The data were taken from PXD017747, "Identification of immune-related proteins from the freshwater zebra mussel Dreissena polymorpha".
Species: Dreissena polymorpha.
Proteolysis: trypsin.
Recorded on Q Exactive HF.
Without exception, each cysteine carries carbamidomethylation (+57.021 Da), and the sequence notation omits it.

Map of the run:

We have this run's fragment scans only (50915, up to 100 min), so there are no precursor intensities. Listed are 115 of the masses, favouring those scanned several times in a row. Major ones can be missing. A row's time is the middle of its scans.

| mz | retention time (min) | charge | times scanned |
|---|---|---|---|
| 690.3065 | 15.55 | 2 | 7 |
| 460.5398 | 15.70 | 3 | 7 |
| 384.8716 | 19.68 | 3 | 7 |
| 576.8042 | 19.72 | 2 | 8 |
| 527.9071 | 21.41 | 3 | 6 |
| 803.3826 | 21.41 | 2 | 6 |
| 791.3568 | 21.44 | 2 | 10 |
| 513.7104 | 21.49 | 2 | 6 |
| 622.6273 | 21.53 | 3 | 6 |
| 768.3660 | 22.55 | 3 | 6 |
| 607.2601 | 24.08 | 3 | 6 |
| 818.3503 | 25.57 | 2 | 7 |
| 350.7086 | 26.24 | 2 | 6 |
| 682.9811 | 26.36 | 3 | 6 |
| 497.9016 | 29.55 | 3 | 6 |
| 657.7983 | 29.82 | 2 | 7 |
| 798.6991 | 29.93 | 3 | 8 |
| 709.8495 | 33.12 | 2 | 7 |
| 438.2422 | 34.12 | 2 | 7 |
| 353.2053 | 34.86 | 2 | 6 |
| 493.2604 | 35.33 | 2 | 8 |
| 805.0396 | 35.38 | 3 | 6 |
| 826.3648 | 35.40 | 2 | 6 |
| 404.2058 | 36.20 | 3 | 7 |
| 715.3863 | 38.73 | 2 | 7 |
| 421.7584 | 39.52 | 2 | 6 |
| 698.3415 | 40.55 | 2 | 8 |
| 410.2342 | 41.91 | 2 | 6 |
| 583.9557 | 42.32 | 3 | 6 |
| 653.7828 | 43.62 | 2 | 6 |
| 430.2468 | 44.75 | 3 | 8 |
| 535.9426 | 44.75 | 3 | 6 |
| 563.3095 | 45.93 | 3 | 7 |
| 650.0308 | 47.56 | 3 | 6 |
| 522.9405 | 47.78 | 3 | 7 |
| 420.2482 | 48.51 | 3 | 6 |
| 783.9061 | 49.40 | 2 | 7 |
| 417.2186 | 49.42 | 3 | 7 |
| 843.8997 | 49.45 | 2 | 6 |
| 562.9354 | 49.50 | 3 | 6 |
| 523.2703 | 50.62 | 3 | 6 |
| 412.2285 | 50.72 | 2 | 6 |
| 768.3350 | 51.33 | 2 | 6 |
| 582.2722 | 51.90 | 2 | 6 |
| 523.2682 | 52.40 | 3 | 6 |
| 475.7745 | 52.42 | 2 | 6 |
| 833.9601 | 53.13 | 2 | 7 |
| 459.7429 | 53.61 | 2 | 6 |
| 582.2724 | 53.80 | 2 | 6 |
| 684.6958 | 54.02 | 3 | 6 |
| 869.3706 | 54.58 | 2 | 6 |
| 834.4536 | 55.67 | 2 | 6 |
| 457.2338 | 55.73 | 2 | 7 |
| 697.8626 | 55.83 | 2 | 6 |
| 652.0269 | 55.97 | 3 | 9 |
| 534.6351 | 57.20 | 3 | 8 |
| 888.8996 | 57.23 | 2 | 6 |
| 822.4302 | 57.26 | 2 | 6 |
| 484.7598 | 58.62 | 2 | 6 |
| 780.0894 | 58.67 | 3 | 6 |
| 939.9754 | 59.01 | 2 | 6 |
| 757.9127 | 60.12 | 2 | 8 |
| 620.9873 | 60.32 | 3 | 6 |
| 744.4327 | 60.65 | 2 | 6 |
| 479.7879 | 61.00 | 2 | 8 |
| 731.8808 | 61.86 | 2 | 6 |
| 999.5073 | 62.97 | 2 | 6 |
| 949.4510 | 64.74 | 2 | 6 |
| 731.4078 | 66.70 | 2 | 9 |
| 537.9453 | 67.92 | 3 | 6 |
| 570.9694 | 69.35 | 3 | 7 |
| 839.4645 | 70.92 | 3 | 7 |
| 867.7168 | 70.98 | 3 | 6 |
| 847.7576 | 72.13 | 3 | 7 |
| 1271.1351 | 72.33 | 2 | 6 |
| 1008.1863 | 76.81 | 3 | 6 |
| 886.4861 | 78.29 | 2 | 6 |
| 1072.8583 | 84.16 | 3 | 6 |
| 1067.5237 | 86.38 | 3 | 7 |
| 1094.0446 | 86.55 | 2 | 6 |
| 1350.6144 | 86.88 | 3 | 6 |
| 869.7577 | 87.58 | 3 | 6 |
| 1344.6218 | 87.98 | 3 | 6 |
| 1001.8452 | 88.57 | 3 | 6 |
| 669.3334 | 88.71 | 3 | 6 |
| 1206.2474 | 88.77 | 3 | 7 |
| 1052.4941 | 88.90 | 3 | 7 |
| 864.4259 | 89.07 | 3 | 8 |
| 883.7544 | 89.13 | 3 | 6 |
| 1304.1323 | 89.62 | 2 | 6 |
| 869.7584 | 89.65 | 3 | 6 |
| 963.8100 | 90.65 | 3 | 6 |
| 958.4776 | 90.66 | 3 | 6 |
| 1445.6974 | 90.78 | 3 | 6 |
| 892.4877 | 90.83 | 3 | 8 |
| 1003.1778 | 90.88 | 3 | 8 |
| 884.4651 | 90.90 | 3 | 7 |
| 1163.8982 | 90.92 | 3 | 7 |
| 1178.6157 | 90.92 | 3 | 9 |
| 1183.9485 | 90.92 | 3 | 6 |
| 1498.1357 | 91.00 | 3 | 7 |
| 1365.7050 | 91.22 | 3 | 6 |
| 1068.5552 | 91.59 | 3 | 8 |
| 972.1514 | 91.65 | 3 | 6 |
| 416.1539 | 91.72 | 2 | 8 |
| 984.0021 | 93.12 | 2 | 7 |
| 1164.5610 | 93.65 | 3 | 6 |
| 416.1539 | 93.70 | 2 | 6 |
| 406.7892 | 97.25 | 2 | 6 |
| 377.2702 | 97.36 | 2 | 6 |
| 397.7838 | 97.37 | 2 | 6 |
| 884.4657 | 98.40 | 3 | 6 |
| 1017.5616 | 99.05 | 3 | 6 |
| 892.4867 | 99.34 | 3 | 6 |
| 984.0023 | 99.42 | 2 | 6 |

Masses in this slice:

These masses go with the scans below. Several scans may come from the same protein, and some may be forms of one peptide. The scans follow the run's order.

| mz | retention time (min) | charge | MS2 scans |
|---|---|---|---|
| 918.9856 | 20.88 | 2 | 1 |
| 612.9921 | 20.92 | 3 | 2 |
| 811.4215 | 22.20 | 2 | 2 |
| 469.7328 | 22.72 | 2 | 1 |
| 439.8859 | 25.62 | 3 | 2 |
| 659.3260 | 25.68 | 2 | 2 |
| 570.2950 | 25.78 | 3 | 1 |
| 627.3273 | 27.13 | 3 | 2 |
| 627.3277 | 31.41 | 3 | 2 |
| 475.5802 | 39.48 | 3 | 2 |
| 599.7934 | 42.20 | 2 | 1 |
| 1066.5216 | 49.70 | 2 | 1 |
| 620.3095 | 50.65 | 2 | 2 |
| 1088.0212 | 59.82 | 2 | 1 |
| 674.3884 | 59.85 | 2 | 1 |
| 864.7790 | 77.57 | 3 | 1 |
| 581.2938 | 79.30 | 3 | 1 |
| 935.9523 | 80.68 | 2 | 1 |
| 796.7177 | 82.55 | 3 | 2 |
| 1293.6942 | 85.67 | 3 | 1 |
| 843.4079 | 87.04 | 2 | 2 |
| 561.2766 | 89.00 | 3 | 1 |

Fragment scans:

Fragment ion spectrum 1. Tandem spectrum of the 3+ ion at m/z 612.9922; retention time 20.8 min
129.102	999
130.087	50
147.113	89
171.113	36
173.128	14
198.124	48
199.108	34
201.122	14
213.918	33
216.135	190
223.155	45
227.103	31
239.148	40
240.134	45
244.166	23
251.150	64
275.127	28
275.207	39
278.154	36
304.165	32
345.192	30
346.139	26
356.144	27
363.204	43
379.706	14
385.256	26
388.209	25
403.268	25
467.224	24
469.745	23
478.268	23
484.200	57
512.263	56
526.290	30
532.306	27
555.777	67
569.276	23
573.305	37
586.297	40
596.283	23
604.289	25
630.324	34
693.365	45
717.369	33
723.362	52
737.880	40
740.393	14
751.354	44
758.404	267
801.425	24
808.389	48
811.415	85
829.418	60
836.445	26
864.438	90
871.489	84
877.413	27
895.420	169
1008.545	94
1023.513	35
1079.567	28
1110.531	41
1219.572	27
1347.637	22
Assignments:
m/z 147.113: y1
m/z 275.207: y2
m/z 403.268: y3
m/z 532.306: y4
m/z 758.404: y6
m/z 379.706: y6++
m/z 871.489: y7
m/z 1008.545: y8
m/z 573.305: y9++
m/z 737.880: y12++
m/z 811.415: y13++
m/z 216.135: b2
m/z 363.204: b3
m/z 829.418: b7
m/z 1079.567: b9
m/z 129.102: y1-H2O
m/z 130.087: y1-NH3
m/z 385.256: y3-H2O
m/z 740.393: y6-H2O
m/z 198.124: b2-H2O
m/z 199.108: b2-NH3
m/z 345.192: b3-H2O
m/z 801.425: a7
m/z 356.144: internal-PEE
m/z 388.209: internal-LHH
m/z 467.224: internal-SELH
m/z 484.200: internal-PEEQ
Best match: SKFSELHHLPEEQKK - 99%
Source protein: EF-hand domain-containing protein (DPMN_065613, A0A9D3YSH6)
Likely also present: ISKSDSQSLMK, charge 2, m/z 612.32; its peaks: b2 201.122, y2 278.154, y4 478.268, y6 693.365, y7 808.389, y8 895.420, y9 1023.513

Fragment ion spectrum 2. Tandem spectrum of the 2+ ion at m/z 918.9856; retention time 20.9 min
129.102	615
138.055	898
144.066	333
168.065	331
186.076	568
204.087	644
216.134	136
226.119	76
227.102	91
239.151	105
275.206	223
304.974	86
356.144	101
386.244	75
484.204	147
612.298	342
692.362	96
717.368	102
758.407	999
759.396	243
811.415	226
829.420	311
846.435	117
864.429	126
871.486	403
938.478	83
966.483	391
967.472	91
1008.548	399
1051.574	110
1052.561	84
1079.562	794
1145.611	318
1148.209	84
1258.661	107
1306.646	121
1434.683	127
Same neutral mass as scan 1, at another charge and at about the same time. Shared peaks include scan 1's b2, b7, b9, y2, y6, y7, y8 and y13++.
Assignments:
m/z 275.206: y2
m/z 758.407: y6
m/z 871.486: y7
m/z 1008.548: y8
m/z 1145.611: y9
m/z 811.415: y13++
m/z 216.134: b2
m/z 692.362: b6
m/z 829.420: b7
m/z 966.483: b8
m/z 1079.562: b9
m/z 1434.683: b12
m/z 129.102: y1-H2O
m/z 386.244: y3-NH3
m/z 938.478: a8
m/z 1051.574: a9
m/z 227.102: internal-PE
m/z 356.144: internal-PEE
m/z 484.204: internal-PEEQ
m/z 612.298: internal-PEEQK
Best match: SKFSELHHLPEEQKK - 98%
Source protein: EF-hand domain-containing protein (DPMN_065613, A0A9D3YSH6)

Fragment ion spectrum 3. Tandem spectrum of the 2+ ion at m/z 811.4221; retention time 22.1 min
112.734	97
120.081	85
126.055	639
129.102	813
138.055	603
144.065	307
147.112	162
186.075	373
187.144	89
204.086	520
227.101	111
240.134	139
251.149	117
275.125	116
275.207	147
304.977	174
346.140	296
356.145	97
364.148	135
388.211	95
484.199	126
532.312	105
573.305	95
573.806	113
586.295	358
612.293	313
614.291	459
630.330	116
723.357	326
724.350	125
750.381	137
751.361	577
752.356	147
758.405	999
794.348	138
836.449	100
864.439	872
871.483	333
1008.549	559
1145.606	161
Against scan 1, the neutral mass is about 215.13 Da lighter. Shared peaks include that scan's y1, y2, y4, y6, y7, y8 and y9++. Shifted by that mass: scan 1's b7 to 614.291 (b5 here), b9 to 864.439 (b7 here).
Assignments:
m/z 147.112: y1
m/z 275.207: y2
m/z 532.312: y4
m/z 758.405: y6
m/z 871.483: y7
m/z 1008.549: y8
m/z 1145.606: y9
m/z 573.305: y9++
m/z 364.148: b3
m/z 614.291: b5
m/z 751.361: b6
m/z 864.439: b7
m/z 129.102: y1-H2O
m/z 346.140: b3-H2O
m/z 586.295: a5
m/z 723.357: a6
m/z 227.101: internal-PE
m/z 251.149: internal-LH
m/z 275.125: internal-HH
m/z 356.145: internal-PEE
m/z 388.211: internal-LHH
m/z 120.081: imm(F)
m/z 573.806: y9++ 13C
Best match: FSELHHLPEEQKK - 99%
Source protein: EF-hand domain-containing protein (DPMN_065613, A0A9D3YSH6)

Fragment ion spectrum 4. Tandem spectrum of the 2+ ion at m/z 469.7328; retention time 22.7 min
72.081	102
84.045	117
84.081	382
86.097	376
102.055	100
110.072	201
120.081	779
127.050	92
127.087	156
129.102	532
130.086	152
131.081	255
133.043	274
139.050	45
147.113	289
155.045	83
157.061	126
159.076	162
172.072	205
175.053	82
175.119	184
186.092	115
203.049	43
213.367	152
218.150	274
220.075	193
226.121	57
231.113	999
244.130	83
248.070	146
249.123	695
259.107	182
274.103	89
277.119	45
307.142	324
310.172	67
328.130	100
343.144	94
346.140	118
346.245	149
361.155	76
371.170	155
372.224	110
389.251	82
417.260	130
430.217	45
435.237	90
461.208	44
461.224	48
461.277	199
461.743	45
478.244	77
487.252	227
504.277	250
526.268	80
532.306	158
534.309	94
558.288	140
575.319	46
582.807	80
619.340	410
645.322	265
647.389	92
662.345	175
Assignments:
m/z 147.113: y1
m/z 218.150: y2
m/z 389.251: y3
m/z 504.277: y4
m/z 575.319: y5
m/z 662.345: y6
m/z 277.119: b2
m/z 129.102: y1-H2O
m/z 130.086: y1-NH3
m/z 372.224: y3-NH3
m/z 487.252: y4-NH3
m/z 244.130: y4-NH3++
m/z 558.288: y5-NH3
m/z 645.322: y6-NH3
m/z 259.107: b2-H2O
m/z 346.140: b3-H2O
m/z 102.055: a1
m/z 249.123: a2
m/z 461.224: precursor-NH3++
m/z 274.103: internal-SAD
m/z 84.045: imm(E-H2O)
m/z 84.081: imm(K-NH3)
m/z 120.081: imm(F)
Best match: EFSADK[Carbamyl]AK - 90%
Source protein: EF-hand domain-containing protein (DPMN_065613, A0A9D3YSH6)

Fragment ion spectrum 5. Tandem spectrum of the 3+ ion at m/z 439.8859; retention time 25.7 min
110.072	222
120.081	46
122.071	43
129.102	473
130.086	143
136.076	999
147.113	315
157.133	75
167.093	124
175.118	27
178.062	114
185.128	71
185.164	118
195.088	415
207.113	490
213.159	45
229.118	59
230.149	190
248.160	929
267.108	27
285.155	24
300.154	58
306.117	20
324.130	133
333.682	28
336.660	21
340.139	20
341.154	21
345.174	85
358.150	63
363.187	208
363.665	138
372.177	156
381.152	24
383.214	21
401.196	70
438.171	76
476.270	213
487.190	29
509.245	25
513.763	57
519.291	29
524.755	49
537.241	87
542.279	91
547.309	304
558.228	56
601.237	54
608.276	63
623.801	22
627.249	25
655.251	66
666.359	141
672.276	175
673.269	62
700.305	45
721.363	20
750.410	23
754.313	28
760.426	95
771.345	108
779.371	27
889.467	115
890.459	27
Assignments:
m/z 147.113: y1
m/z 248.160: y2
m/z 363.187: y3
m/z 476.270: y4
m/z 547.309: y5
m/z 760.426: y7
m/z 889.467: y8
m/z 513.763: y9++
m/z 542.279: y10++
m/z 623.801: y11++
m/z 558.228: b5
m/z 672.276: b6
m/z 771.345: b7
m/z 129.102: y1-H2O
m/z 130.086: y1-NH3
m/z 230.149: y2-H2O
m/z 345.174: y3-H2O
m/z 655.251: b6-NH3
m/z 754.313: b7-NH3
m/z 207.113: a2
m/z 157.133: internal-AL-CO
m/z 167.093: internal-GH-CO
m/z 185.128: internal-AL
m/z 195.088: internal-GH
m/z 229.118: internal-LD
m/z 267.108: internal-HE
m/z 285.155: internal-NVA
m/z 300.154: internal-ALD
m/z 306.117: internal-GHE-H2O
m/z 324.130: internal-GHE
m/z 358.150: internal-YGH
m/z 381.152: internal-HEN
m/z 438.171: internal-GHEN
m/z 487.190: internal-YGHE
m/z 110.072: imm(H)
m/z 136.076: imm(Y)
Best match: AYGHENVALDTK - 99%
Source protein: a variant or close relative of EF-hand domain-containing protein (DPMN_065613, A0A9D3YSH6)

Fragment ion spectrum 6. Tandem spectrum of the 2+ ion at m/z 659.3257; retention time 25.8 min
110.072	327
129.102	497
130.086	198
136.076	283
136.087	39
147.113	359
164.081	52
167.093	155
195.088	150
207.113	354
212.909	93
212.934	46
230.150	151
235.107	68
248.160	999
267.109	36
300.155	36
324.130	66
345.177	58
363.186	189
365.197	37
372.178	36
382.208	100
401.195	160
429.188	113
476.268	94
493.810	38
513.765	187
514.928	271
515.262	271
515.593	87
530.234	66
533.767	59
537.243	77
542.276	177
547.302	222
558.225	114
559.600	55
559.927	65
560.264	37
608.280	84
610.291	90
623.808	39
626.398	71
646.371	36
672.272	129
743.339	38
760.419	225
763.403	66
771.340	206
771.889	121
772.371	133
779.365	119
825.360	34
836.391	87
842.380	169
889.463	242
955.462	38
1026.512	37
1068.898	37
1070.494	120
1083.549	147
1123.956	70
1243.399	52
Same neutral mass as scan 5, at another charge and at about the same time. Shared peaks include scan 5's y3, y4, y5, y7, y8, y9++, y10++ and y11++.
Assignments:
m/z 147.113: y1
m/z 248.160: y2
m/z 363.186: y3
m/z 476.268: y4
m/z 547.302: y5
m/z 646.371: y6
m/z 760.419: y7
m/z 889.463: y8
m/z 1026.512: y9
m/z 513.765: y9++
m/z 1083.549: y10
m/z 542.276: y10++
m/z 623.808: y11++
m/z 235.107: b2
m/z 429.188: b4
m/z 558.225: b5
m/z 672.272: b6
m/z 771.340: b7
m/z 842.380: b8
m/z 955.462: b9
m/z 1070.494: b10
m/z 129.102: y1-H2O
m/z 130.086: y1-NH3
m/z 230.150: y2-H2O
m/z 345.177: y3-H2O
m/z 533.767: y10-NH3++
m/z 825.360: b8-NH3
m/z 207.113: a2
m/z 401.195: a4
m/z 530.234: a5
m/z 167.093: internal-GH-CO
m/z 195.088: internal-GH
m/z 267.109: internal-HE
m/z 300.155: internal-ALD
m/z 324.130: internal-GHE
m/z 110.072: imm(H)
m/z 136.076: imm(Y)
Best match: AYGHENVALDTK - 99%
Source protein: a variant or close relative of EF-hand domain-containing protein (DPMN_065613, A0A9D3YSH6)

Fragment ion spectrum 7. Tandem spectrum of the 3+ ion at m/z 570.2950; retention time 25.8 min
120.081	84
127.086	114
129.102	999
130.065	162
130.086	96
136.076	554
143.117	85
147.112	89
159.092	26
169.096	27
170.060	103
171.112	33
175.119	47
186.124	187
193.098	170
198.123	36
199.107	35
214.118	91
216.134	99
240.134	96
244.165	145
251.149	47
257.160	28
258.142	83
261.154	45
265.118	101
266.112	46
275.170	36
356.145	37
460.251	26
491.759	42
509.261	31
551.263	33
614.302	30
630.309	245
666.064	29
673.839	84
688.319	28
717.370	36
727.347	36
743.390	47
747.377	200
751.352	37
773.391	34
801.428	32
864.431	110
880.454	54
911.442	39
Against scan 1, the neutral mass is about 128.09 Da lighter. Shared peaks include scan 1's b2 and y1. Shifted by that mass, divided by the ion's charge: scan 1's y3 to 275.170 (y2 here), y6 to 630.309 (y5 here), y7 to 743.390 (y6 here), y8 to 880.454 (y7 here), y9++ to 509.261 (y8++ here).
Assignments:
m/z 147.112: y1
m/z 275.170: y2
m/z 630.309: y5
m/z 743.390: y6
m/z 880.454: y7
m/z 509.261: y8++
m/z 673.839: y11++
m/z 747.377: y12++
m/z 216.134: b2
m/z 129.102: y1-H2O
m/z 130.086: y1-NH3
m/z 257.160: y2-H2O
m/z 258.142: y2-NH3
m/z 198.123: b2-H2O
m/z 199.107: b2-NH3
m/z 356.145: internal-PEE
m/z 120.081: imm(F)
Best match: SKFSELHHLPEEQK - 99%
Source protein: EF-hand domain-containing protein (DPMN_065613, A0A9D3YSH6)

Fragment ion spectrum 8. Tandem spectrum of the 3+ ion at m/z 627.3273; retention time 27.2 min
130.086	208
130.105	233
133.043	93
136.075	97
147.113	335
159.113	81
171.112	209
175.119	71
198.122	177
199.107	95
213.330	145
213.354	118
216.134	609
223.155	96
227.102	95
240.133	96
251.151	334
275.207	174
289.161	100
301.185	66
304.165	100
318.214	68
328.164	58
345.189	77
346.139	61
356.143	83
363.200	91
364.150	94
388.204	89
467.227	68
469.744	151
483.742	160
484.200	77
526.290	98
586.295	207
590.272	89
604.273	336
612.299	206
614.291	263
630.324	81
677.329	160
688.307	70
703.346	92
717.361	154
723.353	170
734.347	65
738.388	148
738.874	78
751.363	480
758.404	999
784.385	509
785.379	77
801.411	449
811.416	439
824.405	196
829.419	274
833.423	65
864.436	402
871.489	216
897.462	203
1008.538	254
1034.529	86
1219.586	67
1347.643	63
Against scan 2, this peptide measures about 43.00 Da heavier. The peaks in common include scan 2's b2 and b7. Moved by the same mass: that scan's y2 to 318.214, y6 to 801.411.
Assignments:
m/z 147.113: y1
m/z 318.214: y2
m/z 801.411: y6
m/z 216.134: b2
m/z 363.200: b3
m/z 829.419: b7
m/z 483.742: b8++
m/z 130.086: y1-NH3
m/z 301.185: y2-NH3
m/z 784.385: y6-NH3
m/z 897.462: y7-NH3
m/z 1034.529: y8-NH3
m/z 586.295: y9-NH3++
m/z 824.405: y13-NH3++
m/z 198.122: b2-H2O
m/z 199.107: b2-NH3
m/z 345.189: b3-H2O
m/z 811.416: b7-H2O
m/z 346.139: internal-FSE-H2O
m/z 356.143: internal-PEE
m/z 364.150: internal-FSE
m/z 467.227: internal-SELH
m/z 484.200: internal-PEEQ
Best match: SKFSELHHLPEEQK[Carbamyl]K - 55% or none of these - 45%
Source protein: EF-hand domain-containing protein (DPMN_065613, A0A9D3YSH6), if the peptide is right

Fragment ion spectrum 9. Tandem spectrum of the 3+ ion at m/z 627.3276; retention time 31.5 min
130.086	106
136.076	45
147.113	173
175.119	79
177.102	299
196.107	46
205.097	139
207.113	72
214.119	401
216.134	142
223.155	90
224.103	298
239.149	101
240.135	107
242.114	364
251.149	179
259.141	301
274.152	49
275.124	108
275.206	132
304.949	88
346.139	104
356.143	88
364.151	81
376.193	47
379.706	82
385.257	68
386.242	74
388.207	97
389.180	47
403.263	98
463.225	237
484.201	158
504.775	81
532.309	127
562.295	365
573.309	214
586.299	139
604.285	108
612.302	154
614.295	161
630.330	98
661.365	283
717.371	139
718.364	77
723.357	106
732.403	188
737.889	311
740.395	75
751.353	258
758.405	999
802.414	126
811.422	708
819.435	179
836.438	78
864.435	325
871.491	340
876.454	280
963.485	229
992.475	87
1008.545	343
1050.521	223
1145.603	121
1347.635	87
Relative to scan 2, this peptide measures about 43.00 Da heavier. The peaks in common include that scan's y2, y6, y7, y8, y9 and y13++. Shifted by that mass: scan 2's b2 to 259.141.
Assignments:
m/z 147.113: y1
m/z 275.206: y2
m/z 403.263: y3
m/z 532.309: y4
m/z 758.405: y6
m/z 379.706: y6++
m/z 871.491: y7
m/z 1008.545: y8
m/z 504.775: y8++
m/z 1145.603: y9
m/z 573.309: y9++
m/z 737.889: y12++
m/z 811.422: y13++
m/z 259.141: b2
m/z 130.086: y1-NH3
m/z 385.257: y3-H2O
m/z 386.242: y3-NH3
m/z 740.395: y6-H2O
m/z 802.414: y13-H2O++
m/z 242.114: b2-NH3
m/z 389.180: b3-NH3
m/z 992.475: b8-NH3
m/z 223.155: internal-LH-CO
m/z 251.149: internal-LH
m/z 275.124: internal-HH
m/z 346.139: internal-FSE-H2O
m/z 356.143: internal-PEE
m/z 364.151: internal-FSE
m/z 388.207: internal-LHH
m/z 484.201: internal-PEEQ
m/z 612.302: internal-PEEQK
Best match: SK[Carbamyl]FSELHHLPEEQKK - 90%
Source protein: EF-hand domain-containing protein (DPMN_065613, A0A9D3YSH6)

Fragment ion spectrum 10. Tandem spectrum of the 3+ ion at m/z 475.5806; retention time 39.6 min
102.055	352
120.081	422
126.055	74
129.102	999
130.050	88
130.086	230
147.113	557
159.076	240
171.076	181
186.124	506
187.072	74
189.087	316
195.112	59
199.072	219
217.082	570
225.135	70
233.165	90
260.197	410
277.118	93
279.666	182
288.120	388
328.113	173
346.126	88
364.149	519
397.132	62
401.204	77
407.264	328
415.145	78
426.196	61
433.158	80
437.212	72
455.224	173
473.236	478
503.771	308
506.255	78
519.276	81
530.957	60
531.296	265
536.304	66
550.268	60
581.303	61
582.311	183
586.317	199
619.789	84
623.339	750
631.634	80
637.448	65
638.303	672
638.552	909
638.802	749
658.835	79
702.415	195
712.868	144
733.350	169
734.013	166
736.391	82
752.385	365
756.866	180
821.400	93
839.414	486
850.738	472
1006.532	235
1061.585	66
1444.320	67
Assignments:
m/z 147.113: y1
m/z 260.197: y2
m/z 407.264: y3
m/z 536.304: y4
m/z 623.339: y5
m/z 752.385: y6
m/z 839.414: y7
m/z 186.124: b2
m/z 473.236: b5
m/z 586.317: b6
m/z 129.102: y1-H2O
m/z 130.086: y1-NH3
m/z 519.276: y4-NH3
m/z 821.400: y7-H2O
m/z 455.224: b5-H2O
m/z 712.868: precursor++
m/z 288.120: internal-TGE
m/z 328.113: internal-ESE-H2O
m/z 346.126: internal-ESE
m/z 364.149: internal-SEF
m/z 401.204: internal-TGEI
m/z 433.158: internal-SESE
m/z 102.055: imm(E)
m/z 120.081: imm(F)
Best match: GKTGEISESEFIK - 99%
Source protein: EF-hand domain-containing protein (DPMN_065613, A0A9D3YSH6)

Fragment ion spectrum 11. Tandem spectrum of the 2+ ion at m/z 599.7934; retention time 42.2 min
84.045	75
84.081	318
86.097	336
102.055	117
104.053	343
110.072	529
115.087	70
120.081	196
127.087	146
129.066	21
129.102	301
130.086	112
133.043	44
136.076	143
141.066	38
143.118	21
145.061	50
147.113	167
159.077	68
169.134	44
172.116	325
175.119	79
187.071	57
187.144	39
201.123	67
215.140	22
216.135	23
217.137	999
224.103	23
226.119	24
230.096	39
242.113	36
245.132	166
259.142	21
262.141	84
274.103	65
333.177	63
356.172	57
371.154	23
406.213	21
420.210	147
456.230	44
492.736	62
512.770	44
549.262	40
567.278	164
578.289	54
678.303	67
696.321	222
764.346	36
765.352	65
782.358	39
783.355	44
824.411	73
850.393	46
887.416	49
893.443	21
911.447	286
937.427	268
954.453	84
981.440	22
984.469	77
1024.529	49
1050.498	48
Assignments: -
Best match: none found

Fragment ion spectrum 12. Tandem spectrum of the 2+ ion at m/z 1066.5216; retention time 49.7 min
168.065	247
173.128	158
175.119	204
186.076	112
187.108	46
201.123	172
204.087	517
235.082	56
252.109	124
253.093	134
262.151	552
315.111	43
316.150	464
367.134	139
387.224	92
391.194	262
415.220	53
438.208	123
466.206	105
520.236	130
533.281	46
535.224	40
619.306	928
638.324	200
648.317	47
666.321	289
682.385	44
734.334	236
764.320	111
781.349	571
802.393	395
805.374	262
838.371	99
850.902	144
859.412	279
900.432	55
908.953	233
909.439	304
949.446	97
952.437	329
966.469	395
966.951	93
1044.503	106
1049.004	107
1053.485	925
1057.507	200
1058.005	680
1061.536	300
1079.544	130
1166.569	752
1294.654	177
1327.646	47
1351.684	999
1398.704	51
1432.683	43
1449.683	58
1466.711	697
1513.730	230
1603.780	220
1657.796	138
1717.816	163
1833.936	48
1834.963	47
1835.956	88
Assignments:
m/z 175.119: y1
m/z 262.151: y2
m/z 391.194: y3
m/z 520.236: y4
m/z 619.306: y5
m/z 734.334: y6
m/z 805.374: y7
m/z 952.437: y8
m/z 1053.485: y9
m/z 1166.569: y10
m/z 1294.654: y11
m/z 1351.684: y12
m/z 1466.711: y13
m/z 1603.780: y14
m/z 802.393: y14++
m/z 1717.816: y15
m/z 859.412: y15++
m/z 908.953: y16++
m/z 201.123: b2
m/z 316.150: b3
m/z 415.220: b4
m/z 666.321: b6
m/z 781.349: b7
m/z 838.371: b8
m/z 966.469: b9
m/z 1079.544: b10
m/z 1398.704: b13
m/z 1513.730: b14
m/z 1449.683: y13-NH3
m/z 850.902: y15-NH3++
m/z 900.432: y16-NH3++
m/z 648.317: b6-H2O
m/z 764.320: b7-NH3
m/z 949.446: b9-NH3
m/z 1061.536: b10-H2O
m/z 173.128: a2
m/z 387.224: a4
m/z 638.324: a6
m/z 1057.507: precursor-H2O++
m/z 1058.005: precursor-NH3++
m/z 252.109: internal-NH
m/z 253.093: internal-HD
m/z 367.134: internal-NHD
m/z 438.208: internal-HDGK
m/z 466.206: internal-DVNH
Best match: SLDVNHDGKITFADVEESR - 99%
Source protein: EF-hand domain-containing protein (DPMN_065613, A0A9D3YSH6)

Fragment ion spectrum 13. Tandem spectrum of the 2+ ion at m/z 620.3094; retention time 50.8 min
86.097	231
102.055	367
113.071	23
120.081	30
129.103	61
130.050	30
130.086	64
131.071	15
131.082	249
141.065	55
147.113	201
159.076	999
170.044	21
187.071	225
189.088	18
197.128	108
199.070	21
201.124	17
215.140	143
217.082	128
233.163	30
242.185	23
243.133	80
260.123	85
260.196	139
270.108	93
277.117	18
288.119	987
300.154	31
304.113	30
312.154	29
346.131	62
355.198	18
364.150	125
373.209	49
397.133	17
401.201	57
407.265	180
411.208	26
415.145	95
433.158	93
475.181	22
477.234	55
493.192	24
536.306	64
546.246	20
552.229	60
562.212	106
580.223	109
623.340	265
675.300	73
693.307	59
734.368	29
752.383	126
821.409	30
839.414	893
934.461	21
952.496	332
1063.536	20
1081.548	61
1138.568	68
Against scan 10, the neutral mass is about 185.12 Da lighter. Recurring here: that scan's y1, y2, y3, y4, y5, y6 and y7. Shifted by that mass: that scan's b5 to 288.119 (b3 here), b6 to 401.201 (b4 here).
Assignments:
m/z 147.113: y1
m/z 260.196: y2
m/z 407.265: y3
m/z 536.306: y4
m/z 623.340: y5
m/z 752.383: y6
m/z 839.414: y7
m/z 952.496: y8
m/z 1081.548: y9
m/z 1138.568: y10
m/z 159.076: b2
m/z 288.119: b3
m/z 401.201: b4
m/z 129.103: y1-H2O
m/z 130.086: y1-NH3
m/z 242.185: y2-H2O
m/z 734.368: y6-H2O
m/z 821.409: y7-H2O
m/z 411.208: y7-H2O++
m/z 1063.536: y9-H2O
m/z 141.065: b2-H2O
m/z 270.108: b3-H2O
m/z 131.082: a2
m/z 260.123: a3
m/z 373.209: a4
m/z 187.071: internal-GE
m/z 189.088: internal-SE-CO
m/z 199.070: internal-SE-H2O
m/z 201.124: internal-IS
m/z 215.140: internal-EI-CO
m/z 217.082: internal-SE
m/z 243.133: internal-EI
m/z 277.117: internal-EF
m/z 300.154: internal-GEI
m/z 304.113: internal-SES
m/z 364.150: internal-SEF
m/z 433.158: internal-SESE
m/z 477.234: internal-SEFI
m/z 493.192: internal-ESEF
m/z 86.097: imm(L/I)
m/z 102.055: imm(E)
m/z 120.081: imm(F)
Best match: TGEISESEFIK - 99%
Source protein: EF-hand domain-containing protein (DPMN_065613, A0A9D3YSH6)

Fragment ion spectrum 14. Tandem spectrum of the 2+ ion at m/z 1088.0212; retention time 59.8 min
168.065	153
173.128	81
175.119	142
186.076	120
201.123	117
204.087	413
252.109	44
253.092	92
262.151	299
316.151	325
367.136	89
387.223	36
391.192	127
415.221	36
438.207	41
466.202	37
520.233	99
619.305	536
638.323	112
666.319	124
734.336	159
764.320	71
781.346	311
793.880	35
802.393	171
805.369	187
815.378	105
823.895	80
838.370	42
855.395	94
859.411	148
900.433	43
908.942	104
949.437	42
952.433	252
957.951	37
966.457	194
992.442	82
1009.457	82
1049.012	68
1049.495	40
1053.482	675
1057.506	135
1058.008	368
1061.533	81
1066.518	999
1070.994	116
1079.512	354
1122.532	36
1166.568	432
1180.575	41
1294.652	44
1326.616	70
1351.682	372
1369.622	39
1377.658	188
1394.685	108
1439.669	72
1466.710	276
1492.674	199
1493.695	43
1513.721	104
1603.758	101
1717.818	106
Against scan 12, the neutral mass is about 43.00 Da heavier. Recurring here: that scan's y3, y4, y5, y6, y7, y8, y9 and y10. Shifted by that mass, divided by the ion's charge: that scan's b9 to 1009.457, y12 to 1394.685, y14++ to 823.895.
Assignments:
m/z 175.119: y1
m/z 262.151: y2
m/z 391.192: y3
m/z 520.233: y4
m/z 619.305: y5
m/z 734.336: y6
m/z 805.369: y7
m/z 952.433: y8
m/z 1053.482: y9
m/z 1166.568: y10
m/z 1394.685: y12
m/z 823.895: y14++
m/z 201.123: b2
m/z 316.151: b3
m/z 415.221: b4
m/z 666.319: b6
m/z 781.346: b7
m/z 838.370: b8
m/z 1009.457: b9
m/z 1377.658: y12-NH3
m/z 1492.674: y13-NH3
m/z 815.378: y14-NH3++
m/z 764.320: b7-NH3
m/z 992.442: b9-NH3
m/z 173.128: a2
m/z 387.223: a4
m/z 638.323: a6
m/z 1079.512: precursor-NH3++
m/z 252.109: internal-NH
m/z 253.092: internal-HD
m/z 367.136: internal-NHD
m/z 466.202: internal-DVNH
Best match: SLDVNHDGK[Carbamyl]ITFADVEESR - 80% or [Carbamyl]-SLDVNHDGKITFADVEESR - 5% or none of these - 15%
The doubt is over which residue is modified.
Source protein: EF-hand domain-containing protein (DPMN_065613, A0A9D3YSH6)

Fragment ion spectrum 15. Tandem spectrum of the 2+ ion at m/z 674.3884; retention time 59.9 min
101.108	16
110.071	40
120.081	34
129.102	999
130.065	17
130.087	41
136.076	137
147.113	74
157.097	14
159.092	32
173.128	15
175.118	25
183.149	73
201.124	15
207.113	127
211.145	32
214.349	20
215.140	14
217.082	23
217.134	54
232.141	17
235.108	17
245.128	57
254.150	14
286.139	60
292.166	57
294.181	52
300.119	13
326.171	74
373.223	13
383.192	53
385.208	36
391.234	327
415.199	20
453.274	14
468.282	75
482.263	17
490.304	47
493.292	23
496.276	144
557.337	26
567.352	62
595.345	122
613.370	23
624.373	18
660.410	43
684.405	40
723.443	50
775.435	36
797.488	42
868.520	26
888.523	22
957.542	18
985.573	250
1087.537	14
Assignments:
m/z 147.113: y1
m/z 294.181: y2
m/z 391.234: y3
m/z 490.304: y4
m/z 660.410: y6
m/z 775.435: y7
m/z 888.523: y8
m/z 985.573: y9
m/z 493.292: y9++
m/z 557.337: y10++
m/z 235.108: b2
m/z 957.542: b9
m/z 129.102: y1-H2O
m/z 130.087: y1-NH3
m/z 373.223: y3-H2O
m/z 207.113: a2
m/z 286.139: internal-IDG
m/z 326.171: internal-PID
m/z 383.192: internal-PIDG
m/z 385.208: internal-DGLV
m/z 496.276: internal-PIDGL
m/z 595.345: internal-PIDGLV
m/z 101.108: imm(K)
m/z 120.081: imm(F)
m/z 136.076: imm(Y)
Best match: AYKPIDGLVPFK - 99%
Source protein: EF-hand domain-containing protein (DPMN_065613, A0A9D3YSH6)

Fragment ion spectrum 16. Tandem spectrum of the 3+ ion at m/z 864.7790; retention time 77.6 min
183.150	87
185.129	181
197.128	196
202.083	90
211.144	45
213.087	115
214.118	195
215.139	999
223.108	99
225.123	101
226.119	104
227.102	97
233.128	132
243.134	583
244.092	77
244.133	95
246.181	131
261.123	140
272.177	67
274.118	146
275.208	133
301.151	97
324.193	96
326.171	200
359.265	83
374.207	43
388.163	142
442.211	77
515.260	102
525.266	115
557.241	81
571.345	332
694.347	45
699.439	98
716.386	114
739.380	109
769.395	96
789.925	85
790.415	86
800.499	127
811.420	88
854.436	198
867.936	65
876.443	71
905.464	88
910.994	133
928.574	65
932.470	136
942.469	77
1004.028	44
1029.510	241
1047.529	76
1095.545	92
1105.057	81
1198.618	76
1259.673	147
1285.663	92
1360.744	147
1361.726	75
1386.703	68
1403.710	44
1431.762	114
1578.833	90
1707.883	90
Assignments: -
Best match: no confident match

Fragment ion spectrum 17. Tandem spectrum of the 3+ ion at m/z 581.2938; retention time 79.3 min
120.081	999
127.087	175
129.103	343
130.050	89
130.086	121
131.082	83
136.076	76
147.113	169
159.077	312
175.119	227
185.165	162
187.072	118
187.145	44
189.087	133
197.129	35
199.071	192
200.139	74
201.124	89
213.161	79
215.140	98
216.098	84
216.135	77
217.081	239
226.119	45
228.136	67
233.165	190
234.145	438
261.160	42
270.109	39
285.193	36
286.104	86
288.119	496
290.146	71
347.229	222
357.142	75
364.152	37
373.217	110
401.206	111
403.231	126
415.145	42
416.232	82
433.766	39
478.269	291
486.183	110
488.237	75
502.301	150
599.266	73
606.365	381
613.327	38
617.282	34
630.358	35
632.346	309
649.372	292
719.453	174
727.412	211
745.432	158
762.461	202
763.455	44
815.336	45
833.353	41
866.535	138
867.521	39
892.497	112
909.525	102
Compared with scan 13, the neutral mass is about 502.26 Da heavier. The peaks in common include scan 13's b2, b3, b4 and y1. Shifted by that mass: that scan's y2 to 762.461 (y6 here), y3 to 909.525 (y7 here).
Assignments:
m/z 147.113: y1
m/z 234.145: y2
m/z 347.229: y3
m/z 478.269: y4
m/z 649.372: y5
m/z 762.461: y6
m/z 909.525: y7
m/z 159.077: b2
m/z 288.119: b3
m/z 401.206: b4
m/z 488.237: b5
m/z 617.282: b6
m/z 833.353: b8
m/z 129.103: y1-H2O
m/z 130.086: y1-NH3
m/z 216.135: y2-H2O
m/z 632.346: y5-NH3
m/z 745.432: y6-NH3
m/z 373.217: y6-NH3++
m/z 892.497: y7-NH3
m/z 270.109: b3-H2O
m/z 599.266: b6-H2O
m/z 815.336: b8-H2O
m/z 131.082: a2
m/z 187.072: internal-GE
m/z 189.087: internal-SE-CO
m/z 199.071: internal-SE-H2O
m/z 201.124: internal-IS
m/z 217.081: internal-SE
m/z 233.165: internal-FI-CO
m/z 261.160: internal-FI
m/z 285.193: internal-IK[Carbamyl]
m/z 364.152: internal-SEF
m/z 416.232: internal-IK[Carbamyl]M
m/z 120.081: imm(F)
Best match: TGEISESEFIK[Carbamyl]MLSK - 90%
Source protein: EF-hand domain-containing protein (DPMN_065613, A0A9D3YSH6)

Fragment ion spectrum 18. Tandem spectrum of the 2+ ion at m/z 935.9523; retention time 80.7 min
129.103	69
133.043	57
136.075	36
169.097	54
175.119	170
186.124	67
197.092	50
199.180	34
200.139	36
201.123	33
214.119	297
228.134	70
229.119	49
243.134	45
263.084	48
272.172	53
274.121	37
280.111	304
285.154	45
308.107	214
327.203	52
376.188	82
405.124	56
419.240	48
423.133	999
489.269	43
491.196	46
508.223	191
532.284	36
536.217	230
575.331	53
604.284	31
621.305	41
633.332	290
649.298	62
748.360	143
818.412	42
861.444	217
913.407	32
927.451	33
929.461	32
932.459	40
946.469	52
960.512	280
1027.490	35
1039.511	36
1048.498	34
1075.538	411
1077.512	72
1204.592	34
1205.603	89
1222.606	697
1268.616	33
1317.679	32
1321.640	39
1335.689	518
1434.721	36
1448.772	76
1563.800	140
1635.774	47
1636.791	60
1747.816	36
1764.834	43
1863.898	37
Assignments:
m/z 175.119: y1
m/z 532.284: y4
m/z 633.332: y5
m/z 748.360: y6
m/z 861.444: y7
m/z 960.512: y8
m/z 1075.538: y9
m/z 1222.606: y10
m/z 1335.689: y11
m/z 1448.772: y12
m/z 1563.800: y13
m/z 308.107: b2
m/z 423.133: b3
m/z 536.217: b4
m/z 649.298: b5
m/z 1204.592: y10-H2O
m/z 1317.679: y11-H2O
m/z 405.124: b3-H2O
m/z 133.043: a1
m/z 280.111: a2
m/z 508.223: a4
m/z 621.305: a5
m/z 201.123: internal-N[Deamidated]I-CO
m/z 229.119: internal-N[Deamidated]I
m/z 376.188: internal-FN[Deamidated]I
m/z 489.269: internal-FN[Deamidated]IL
Best match: CFN[Deamidated]ILFDVIDTNKDR - 99%
Source protein: EF-hand domain-containing protein (DPMN_065613, A0A9D3YSH6)

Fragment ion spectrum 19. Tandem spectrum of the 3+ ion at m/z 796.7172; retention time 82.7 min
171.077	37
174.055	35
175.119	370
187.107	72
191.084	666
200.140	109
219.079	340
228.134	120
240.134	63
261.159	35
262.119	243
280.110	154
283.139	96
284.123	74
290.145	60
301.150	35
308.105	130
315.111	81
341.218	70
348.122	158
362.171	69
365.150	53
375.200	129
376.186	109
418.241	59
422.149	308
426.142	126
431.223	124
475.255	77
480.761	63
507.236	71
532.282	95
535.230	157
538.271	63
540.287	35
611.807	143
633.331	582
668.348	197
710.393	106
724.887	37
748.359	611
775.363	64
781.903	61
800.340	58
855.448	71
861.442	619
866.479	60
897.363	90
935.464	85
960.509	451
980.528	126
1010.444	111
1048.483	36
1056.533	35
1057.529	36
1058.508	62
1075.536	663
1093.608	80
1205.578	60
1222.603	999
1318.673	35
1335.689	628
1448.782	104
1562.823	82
Against scan 18, the neutral mass is about 517.24 Da heavier. The peaks in common include scan 18's y5, y6, y7, y8, y9, y10, y11 and y12.
Assignments:
m/z 175.119: y1
m/z 290.145: y2
m/z 418.241: y3
m/z 532.282: y4
m/z 633.331: y5
m/z 748.359: y6
m/z 861.442: y7
m/z 431.223: y7++
m/z 960.509: y8
m/z 480.761: y8++
m/z 1075.536: y9
m/z 538.271: y9++
m/z 1222.603: y10
m/z 611.807: y10++
m/z 1335.689: y11
m/z 668.348: y11++
m/z 1448.782: y12
m/z 724.887: y12++
m/z 1562.823: y13
m/z 855.448: y14++
m/z 935.464: y15++
m/z 219.079: b2
m/z 348.122: b3
m/z 1057.529: y9-H2O
m/z 1058.508: y9-NH3
m/z 1205.578: y10-NH3
m/z 1318.673: y11-NH3
m/z 191.084: a2
m/z 200.140: internal-NI-CO
m/z 228.134: internal-NI
m/z 261.159: internal-LF
m/z 262.119: internal-FN
m/z 280.110: internal-CF-CO
m/z 283.139: internal-EK[Carbamyl]-H2O
m/z 301.150: internal-EK[Carbamyl]
m/z 308.105: internal-CF
m/z 341.218: internal-NIL
m/z 362.171: internal-FDV
m/z 375.200: internal-FNI
m/z 376.186: internal-LFD
m/z 422.149: internal-CFN
m/z 475.255: internal-LFDV
m/z 535.230: internal-CFNI
Best match: SMEK[Carbamyl]CFNILFDVIDTNKDR - 90%
Source protein: EF-hand domain-containing protein (DPMN_065613, A0A9D3YSH6)

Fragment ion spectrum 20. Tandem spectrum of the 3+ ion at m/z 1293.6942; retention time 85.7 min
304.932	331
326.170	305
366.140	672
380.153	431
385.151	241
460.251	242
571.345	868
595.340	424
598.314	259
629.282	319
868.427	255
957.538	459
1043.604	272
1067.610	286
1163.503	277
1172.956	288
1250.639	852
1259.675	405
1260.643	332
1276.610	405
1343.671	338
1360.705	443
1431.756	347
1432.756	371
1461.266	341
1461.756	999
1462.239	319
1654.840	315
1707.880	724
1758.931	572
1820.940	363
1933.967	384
Assignments:
m/z 571.345: y5
m/z 1043.604: y9
m/z 1259.675: y11
m/z 1360.705: y12
m/z 1431.756: y13
m/z 1707.880: y15
m/z 1820.940: y16
m/z 1461.266: y25++
m/z 460.251: b4
m/z 957.538: b9
m/z 1343.671: y12-NH3
m/z 1250.639: b22-H2O++
m/z 326.170: internal-PID
m/z 595.340: internal-PIDGLV
m/z 1432.756: y13 13C
m/z 1461.756: y25++ 13C
Best match: AYKPIDGLVPFKEIVNSWIEFATSEDKTKPDIVK selected as M+1 - 35% or AYKPIDGLVPFKEIVN[Deamidated]SWIEFATSEDKTKPDIVK - 25% or none of these - 40%
The extra dalton could be deamidation or an isotope peak.
Source protein: EF-hand domain-containing protein (DPMN_065613, A0A9D3YSH6), if the peptide is right

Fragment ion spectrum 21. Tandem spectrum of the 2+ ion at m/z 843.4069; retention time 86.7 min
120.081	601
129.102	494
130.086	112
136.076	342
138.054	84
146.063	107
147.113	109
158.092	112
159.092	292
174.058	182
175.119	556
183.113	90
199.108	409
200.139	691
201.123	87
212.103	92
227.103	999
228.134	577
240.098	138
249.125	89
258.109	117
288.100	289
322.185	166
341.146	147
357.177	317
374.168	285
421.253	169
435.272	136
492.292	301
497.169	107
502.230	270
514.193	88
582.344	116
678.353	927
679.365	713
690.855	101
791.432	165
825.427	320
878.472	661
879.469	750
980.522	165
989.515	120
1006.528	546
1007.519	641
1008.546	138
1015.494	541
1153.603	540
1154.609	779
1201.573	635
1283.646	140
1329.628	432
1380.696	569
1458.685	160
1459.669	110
Assignments:
m/z 175.119: y1
m/z 322.185: y2
m/z 435.272: y3
m/z 582.344: y4
m/z 825.427: y6
m/z 1015.494: y7
m/z 1201.573: y8
m/z 1329.628: y9
m/z 1458.685: y10
m/z 228.134: b2
m/z 357.177: b3
m/z 158.092: y1-NH3
m/z 200.139: a2
m/z 120.081: imm(F)
m/z 159.092: imm(W)
Best match: NLEQWW[Trp->Kynurenin]NEFIFR - 90%
Source protein: EF-hand domain-containing protein (DPMN_065613, A0A9D3YSH6)

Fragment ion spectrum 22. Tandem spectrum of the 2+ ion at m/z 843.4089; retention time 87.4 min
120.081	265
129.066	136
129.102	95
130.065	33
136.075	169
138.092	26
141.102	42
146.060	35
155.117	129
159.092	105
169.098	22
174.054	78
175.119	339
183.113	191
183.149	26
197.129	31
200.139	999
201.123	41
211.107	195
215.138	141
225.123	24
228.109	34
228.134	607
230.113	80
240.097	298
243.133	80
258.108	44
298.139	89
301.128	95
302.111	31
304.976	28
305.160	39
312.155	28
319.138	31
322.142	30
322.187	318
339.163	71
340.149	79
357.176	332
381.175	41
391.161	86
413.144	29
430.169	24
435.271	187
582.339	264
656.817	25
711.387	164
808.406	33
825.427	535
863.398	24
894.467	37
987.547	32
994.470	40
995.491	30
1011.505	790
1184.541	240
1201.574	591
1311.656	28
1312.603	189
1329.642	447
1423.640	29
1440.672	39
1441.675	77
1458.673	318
The same precursor as scan 21. A modification may sit on another residue here, which would move the fragments between the two sites. Shared peaks include that scan's y1, y2, y3, y4, y6, y8, y9 and y10.
Assignments:
m/z 175.119: y1
m/z 322.187: y2
m/z 435.271: y3
m/z 582.339: y4
m/z 711.387: y5
m/z 825.427: y6
m/z 1011.505: y7
m/z 1201.574: y8
m/z 1329.642: y9
m/z 1458.673: y10
m/z 228.134: b2
m/z 357.176: b3
m/z 305.160: y2-NH3
m/z 994.470: y7-NH3
m/z 1184.541: y8-NH3
m/z 1312.603: y9-NH3
m/z 1440.672: y10-H2O
m/z 211.107: b2-NH3
m/z 339.163: b3-H2O
m/z 340.149: b3-NH3
m/z 200.139: a2
m/z 215.138: internal-LE-CO
m/z 225.123: internal-LE-H2O
m/z 230.113: internal-EQ-CO
m/z 240.097: internal-EQ-H2O
m/z 243.133: internal-LE
m/z 258.108: internal-EQ
m/z 301.128: internal-WN
m/z 319.138: internal-QW[Trp->Kynurenin]
m/z 391.161: internal-NEF
m/z 430.169: internal-WNE
m/z 120.081: imm(F)
m/z 159.092: imm(W)
Best match: NLEQW[Trp->Kynurenin]WNEFIFR - 90%
Source protein: EF-hand domain-containing protein (DPMN_065613, A0A9D3YSH6)

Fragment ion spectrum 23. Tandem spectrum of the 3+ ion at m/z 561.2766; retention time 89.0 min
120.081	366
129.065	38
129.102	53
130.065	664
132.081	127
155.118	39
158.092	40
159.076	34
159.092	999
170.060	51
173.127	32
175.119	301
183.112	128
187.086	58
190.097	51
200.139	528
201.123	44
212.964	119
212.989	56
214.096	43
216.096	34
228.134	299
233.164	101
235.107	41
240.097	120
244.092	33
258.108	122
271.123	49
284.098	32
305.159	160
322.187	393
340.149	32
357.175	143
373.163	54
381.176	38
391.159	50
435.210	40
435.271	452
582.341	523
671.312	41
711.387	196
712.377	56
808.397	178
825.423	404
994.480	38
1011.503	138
Compared with scan 21, the neutral mass is about 3.99 Da lighter. Shared peaks include scan 21's b2, b3, y1, y2, y3, y4 and y6. Moved by the same mass: that scan's y7 to 1011.503.
Assignments:
m/z 175.119: y1
m/z 322.187: y2
m/z 435.271: y3
m/z 582.341: y4
m/z 711.387: y5
m/z 825.423: y6
m/z 1011.503: y7
m/z 228.134: b2
m/z 357.175: b3
m/z 671.312: b5
m/z 158.092: y1-NH3
m/z 305.159: y2-NH3
m/z 808.397: y6-NH3
m/z 994.480: y7-NH3
m/z 340.149: b3-NH3
m/z 200.139: a2
m/z 216.096: internal-NE-CO
m/z 240.097: internal-EQ-H2O
m/z 244.092: internal-NE
m/z 258.108: internal-EQ
m/z 373.163: internal-WW
m/z 391.159: internal-NEF
m/z 120.081: imm(F)
m/z 159.092: imm(W)
Best match: NLEQWWNEFIFR - 99%
Source protein: EF-hand domain-containing protein (DPMN_065613, A0A9D3YSH6)

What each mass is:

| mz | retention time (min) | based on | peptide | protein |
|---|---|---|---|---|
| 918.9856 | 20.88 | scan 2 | SKFSELHHLPEEQKK | EF-hand domain-containing protein (A0A9D3YSH6) |
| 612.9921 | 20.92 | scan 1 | SKFSELHHLPEEQKK | EF-hand domain-containing protein (A0A9D3YSH6) |
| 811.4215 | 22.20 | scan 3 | FSELHHLPEEQKK | EF-hand domain-containing protein (A0A9D3YSH6) |
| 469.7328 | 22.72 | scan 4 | EFSADK[Carbamyl]AK | EF-hand domain-containing protein (A0A9D3YSH6) |
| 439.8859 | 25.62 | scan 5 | AYGHENVALDTK | a variant or close relative of EF-hand domain-containing protein (A0A9D3YSH6) |
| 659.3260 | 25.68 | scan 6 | AYGHENVALDTK | a variant or close relative of EF-hand domain-containing protein (A0A9D3YSH6) |
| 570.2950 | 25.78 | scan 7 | SKFSELHHLPEEQK | EF-hand domain-containing protein (A0A9D3YSH6) |
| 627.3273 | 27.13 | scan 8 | SKFSELHHLPEEQK[Carbamyl]K (uncertain) | EF-hand domain-containing protein (A0A9D3YSH6), if the peptide is right |
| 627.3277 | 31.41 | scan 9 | SK[Carbamyl]FSELHHLPEEQKK | EF-hand domain-containing protein (A0A9D3YSH6) |
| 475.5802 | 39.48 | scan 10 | GKTGEISESEFIK | EF-hand domain-containing protein (A0A9D3YSH6) |
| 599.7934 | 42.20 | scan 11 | not assigned | - |
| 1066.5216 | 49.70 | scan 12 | SLDVNHDGKITFADVEESR | EF-hand domain-containing protein (A0A9D3YSH6) |
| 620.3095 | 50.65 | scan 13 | TGEISESEFIK | EF-hand domain-containing protein (A0A9D3YSH6) |
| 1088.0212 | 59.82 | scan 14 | SLDVNHDGK[Carbamyl]ITFADVEESR (site uncertain) | EF-hand domain-containing protein (A0A9D3YSH6) |
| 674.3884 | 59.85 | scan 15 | AYKPIDGLVPFK | EF-hand domain-containing protein (A0A9D3YSH6) |
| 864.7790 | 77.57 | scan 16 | not assigned | - |
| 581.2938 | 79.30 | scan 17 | TGEISESEFIK[Carbamyl]MLSK | EF-hand domain-containing protein (A0A9D3YSH6) |
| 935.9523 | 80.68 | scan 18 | CFN[Deamidated]ILFDVIDTNKDR | EF-hand domain-containing protein (A0A9D3YSH6) |
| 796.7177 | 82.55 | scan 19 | SMEK[Carbamyl]CFNILFDVIDTNKDR | EF-hand domain-containing protein (A0A9D3YSH6) |
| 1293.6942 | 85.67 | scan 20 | AYKPIDGLVPFKEIVNSWIEFATSEDKTKPDIVK selected as M+1 (only a guess) | EF-hand domain-containing protein (A0A9D3YSH6), if the peptide is right |
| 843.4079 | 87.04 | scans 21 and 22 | NLEQW[Trp->Kynurenin]WNEFIFR | EF-hand domain-containing protein (A0A9D3YSH6) |
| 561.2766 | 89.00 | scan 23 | NLEQWWNEFIFR | EF-hand domain-containing protein (A0A9D3YSH6) |

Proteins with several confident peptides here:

- Scans 1, 2, 3, 4, 5, 6, 7, 9, 10, 12, 13, 14, 15, 17, 18, 19, 21, 22 and 23: 13 peptides of EF-hand domain-containing protein (DPMN_065613, A0A9D3YSH6) or of its close relatives. Scans 8 and 20 may belong here too.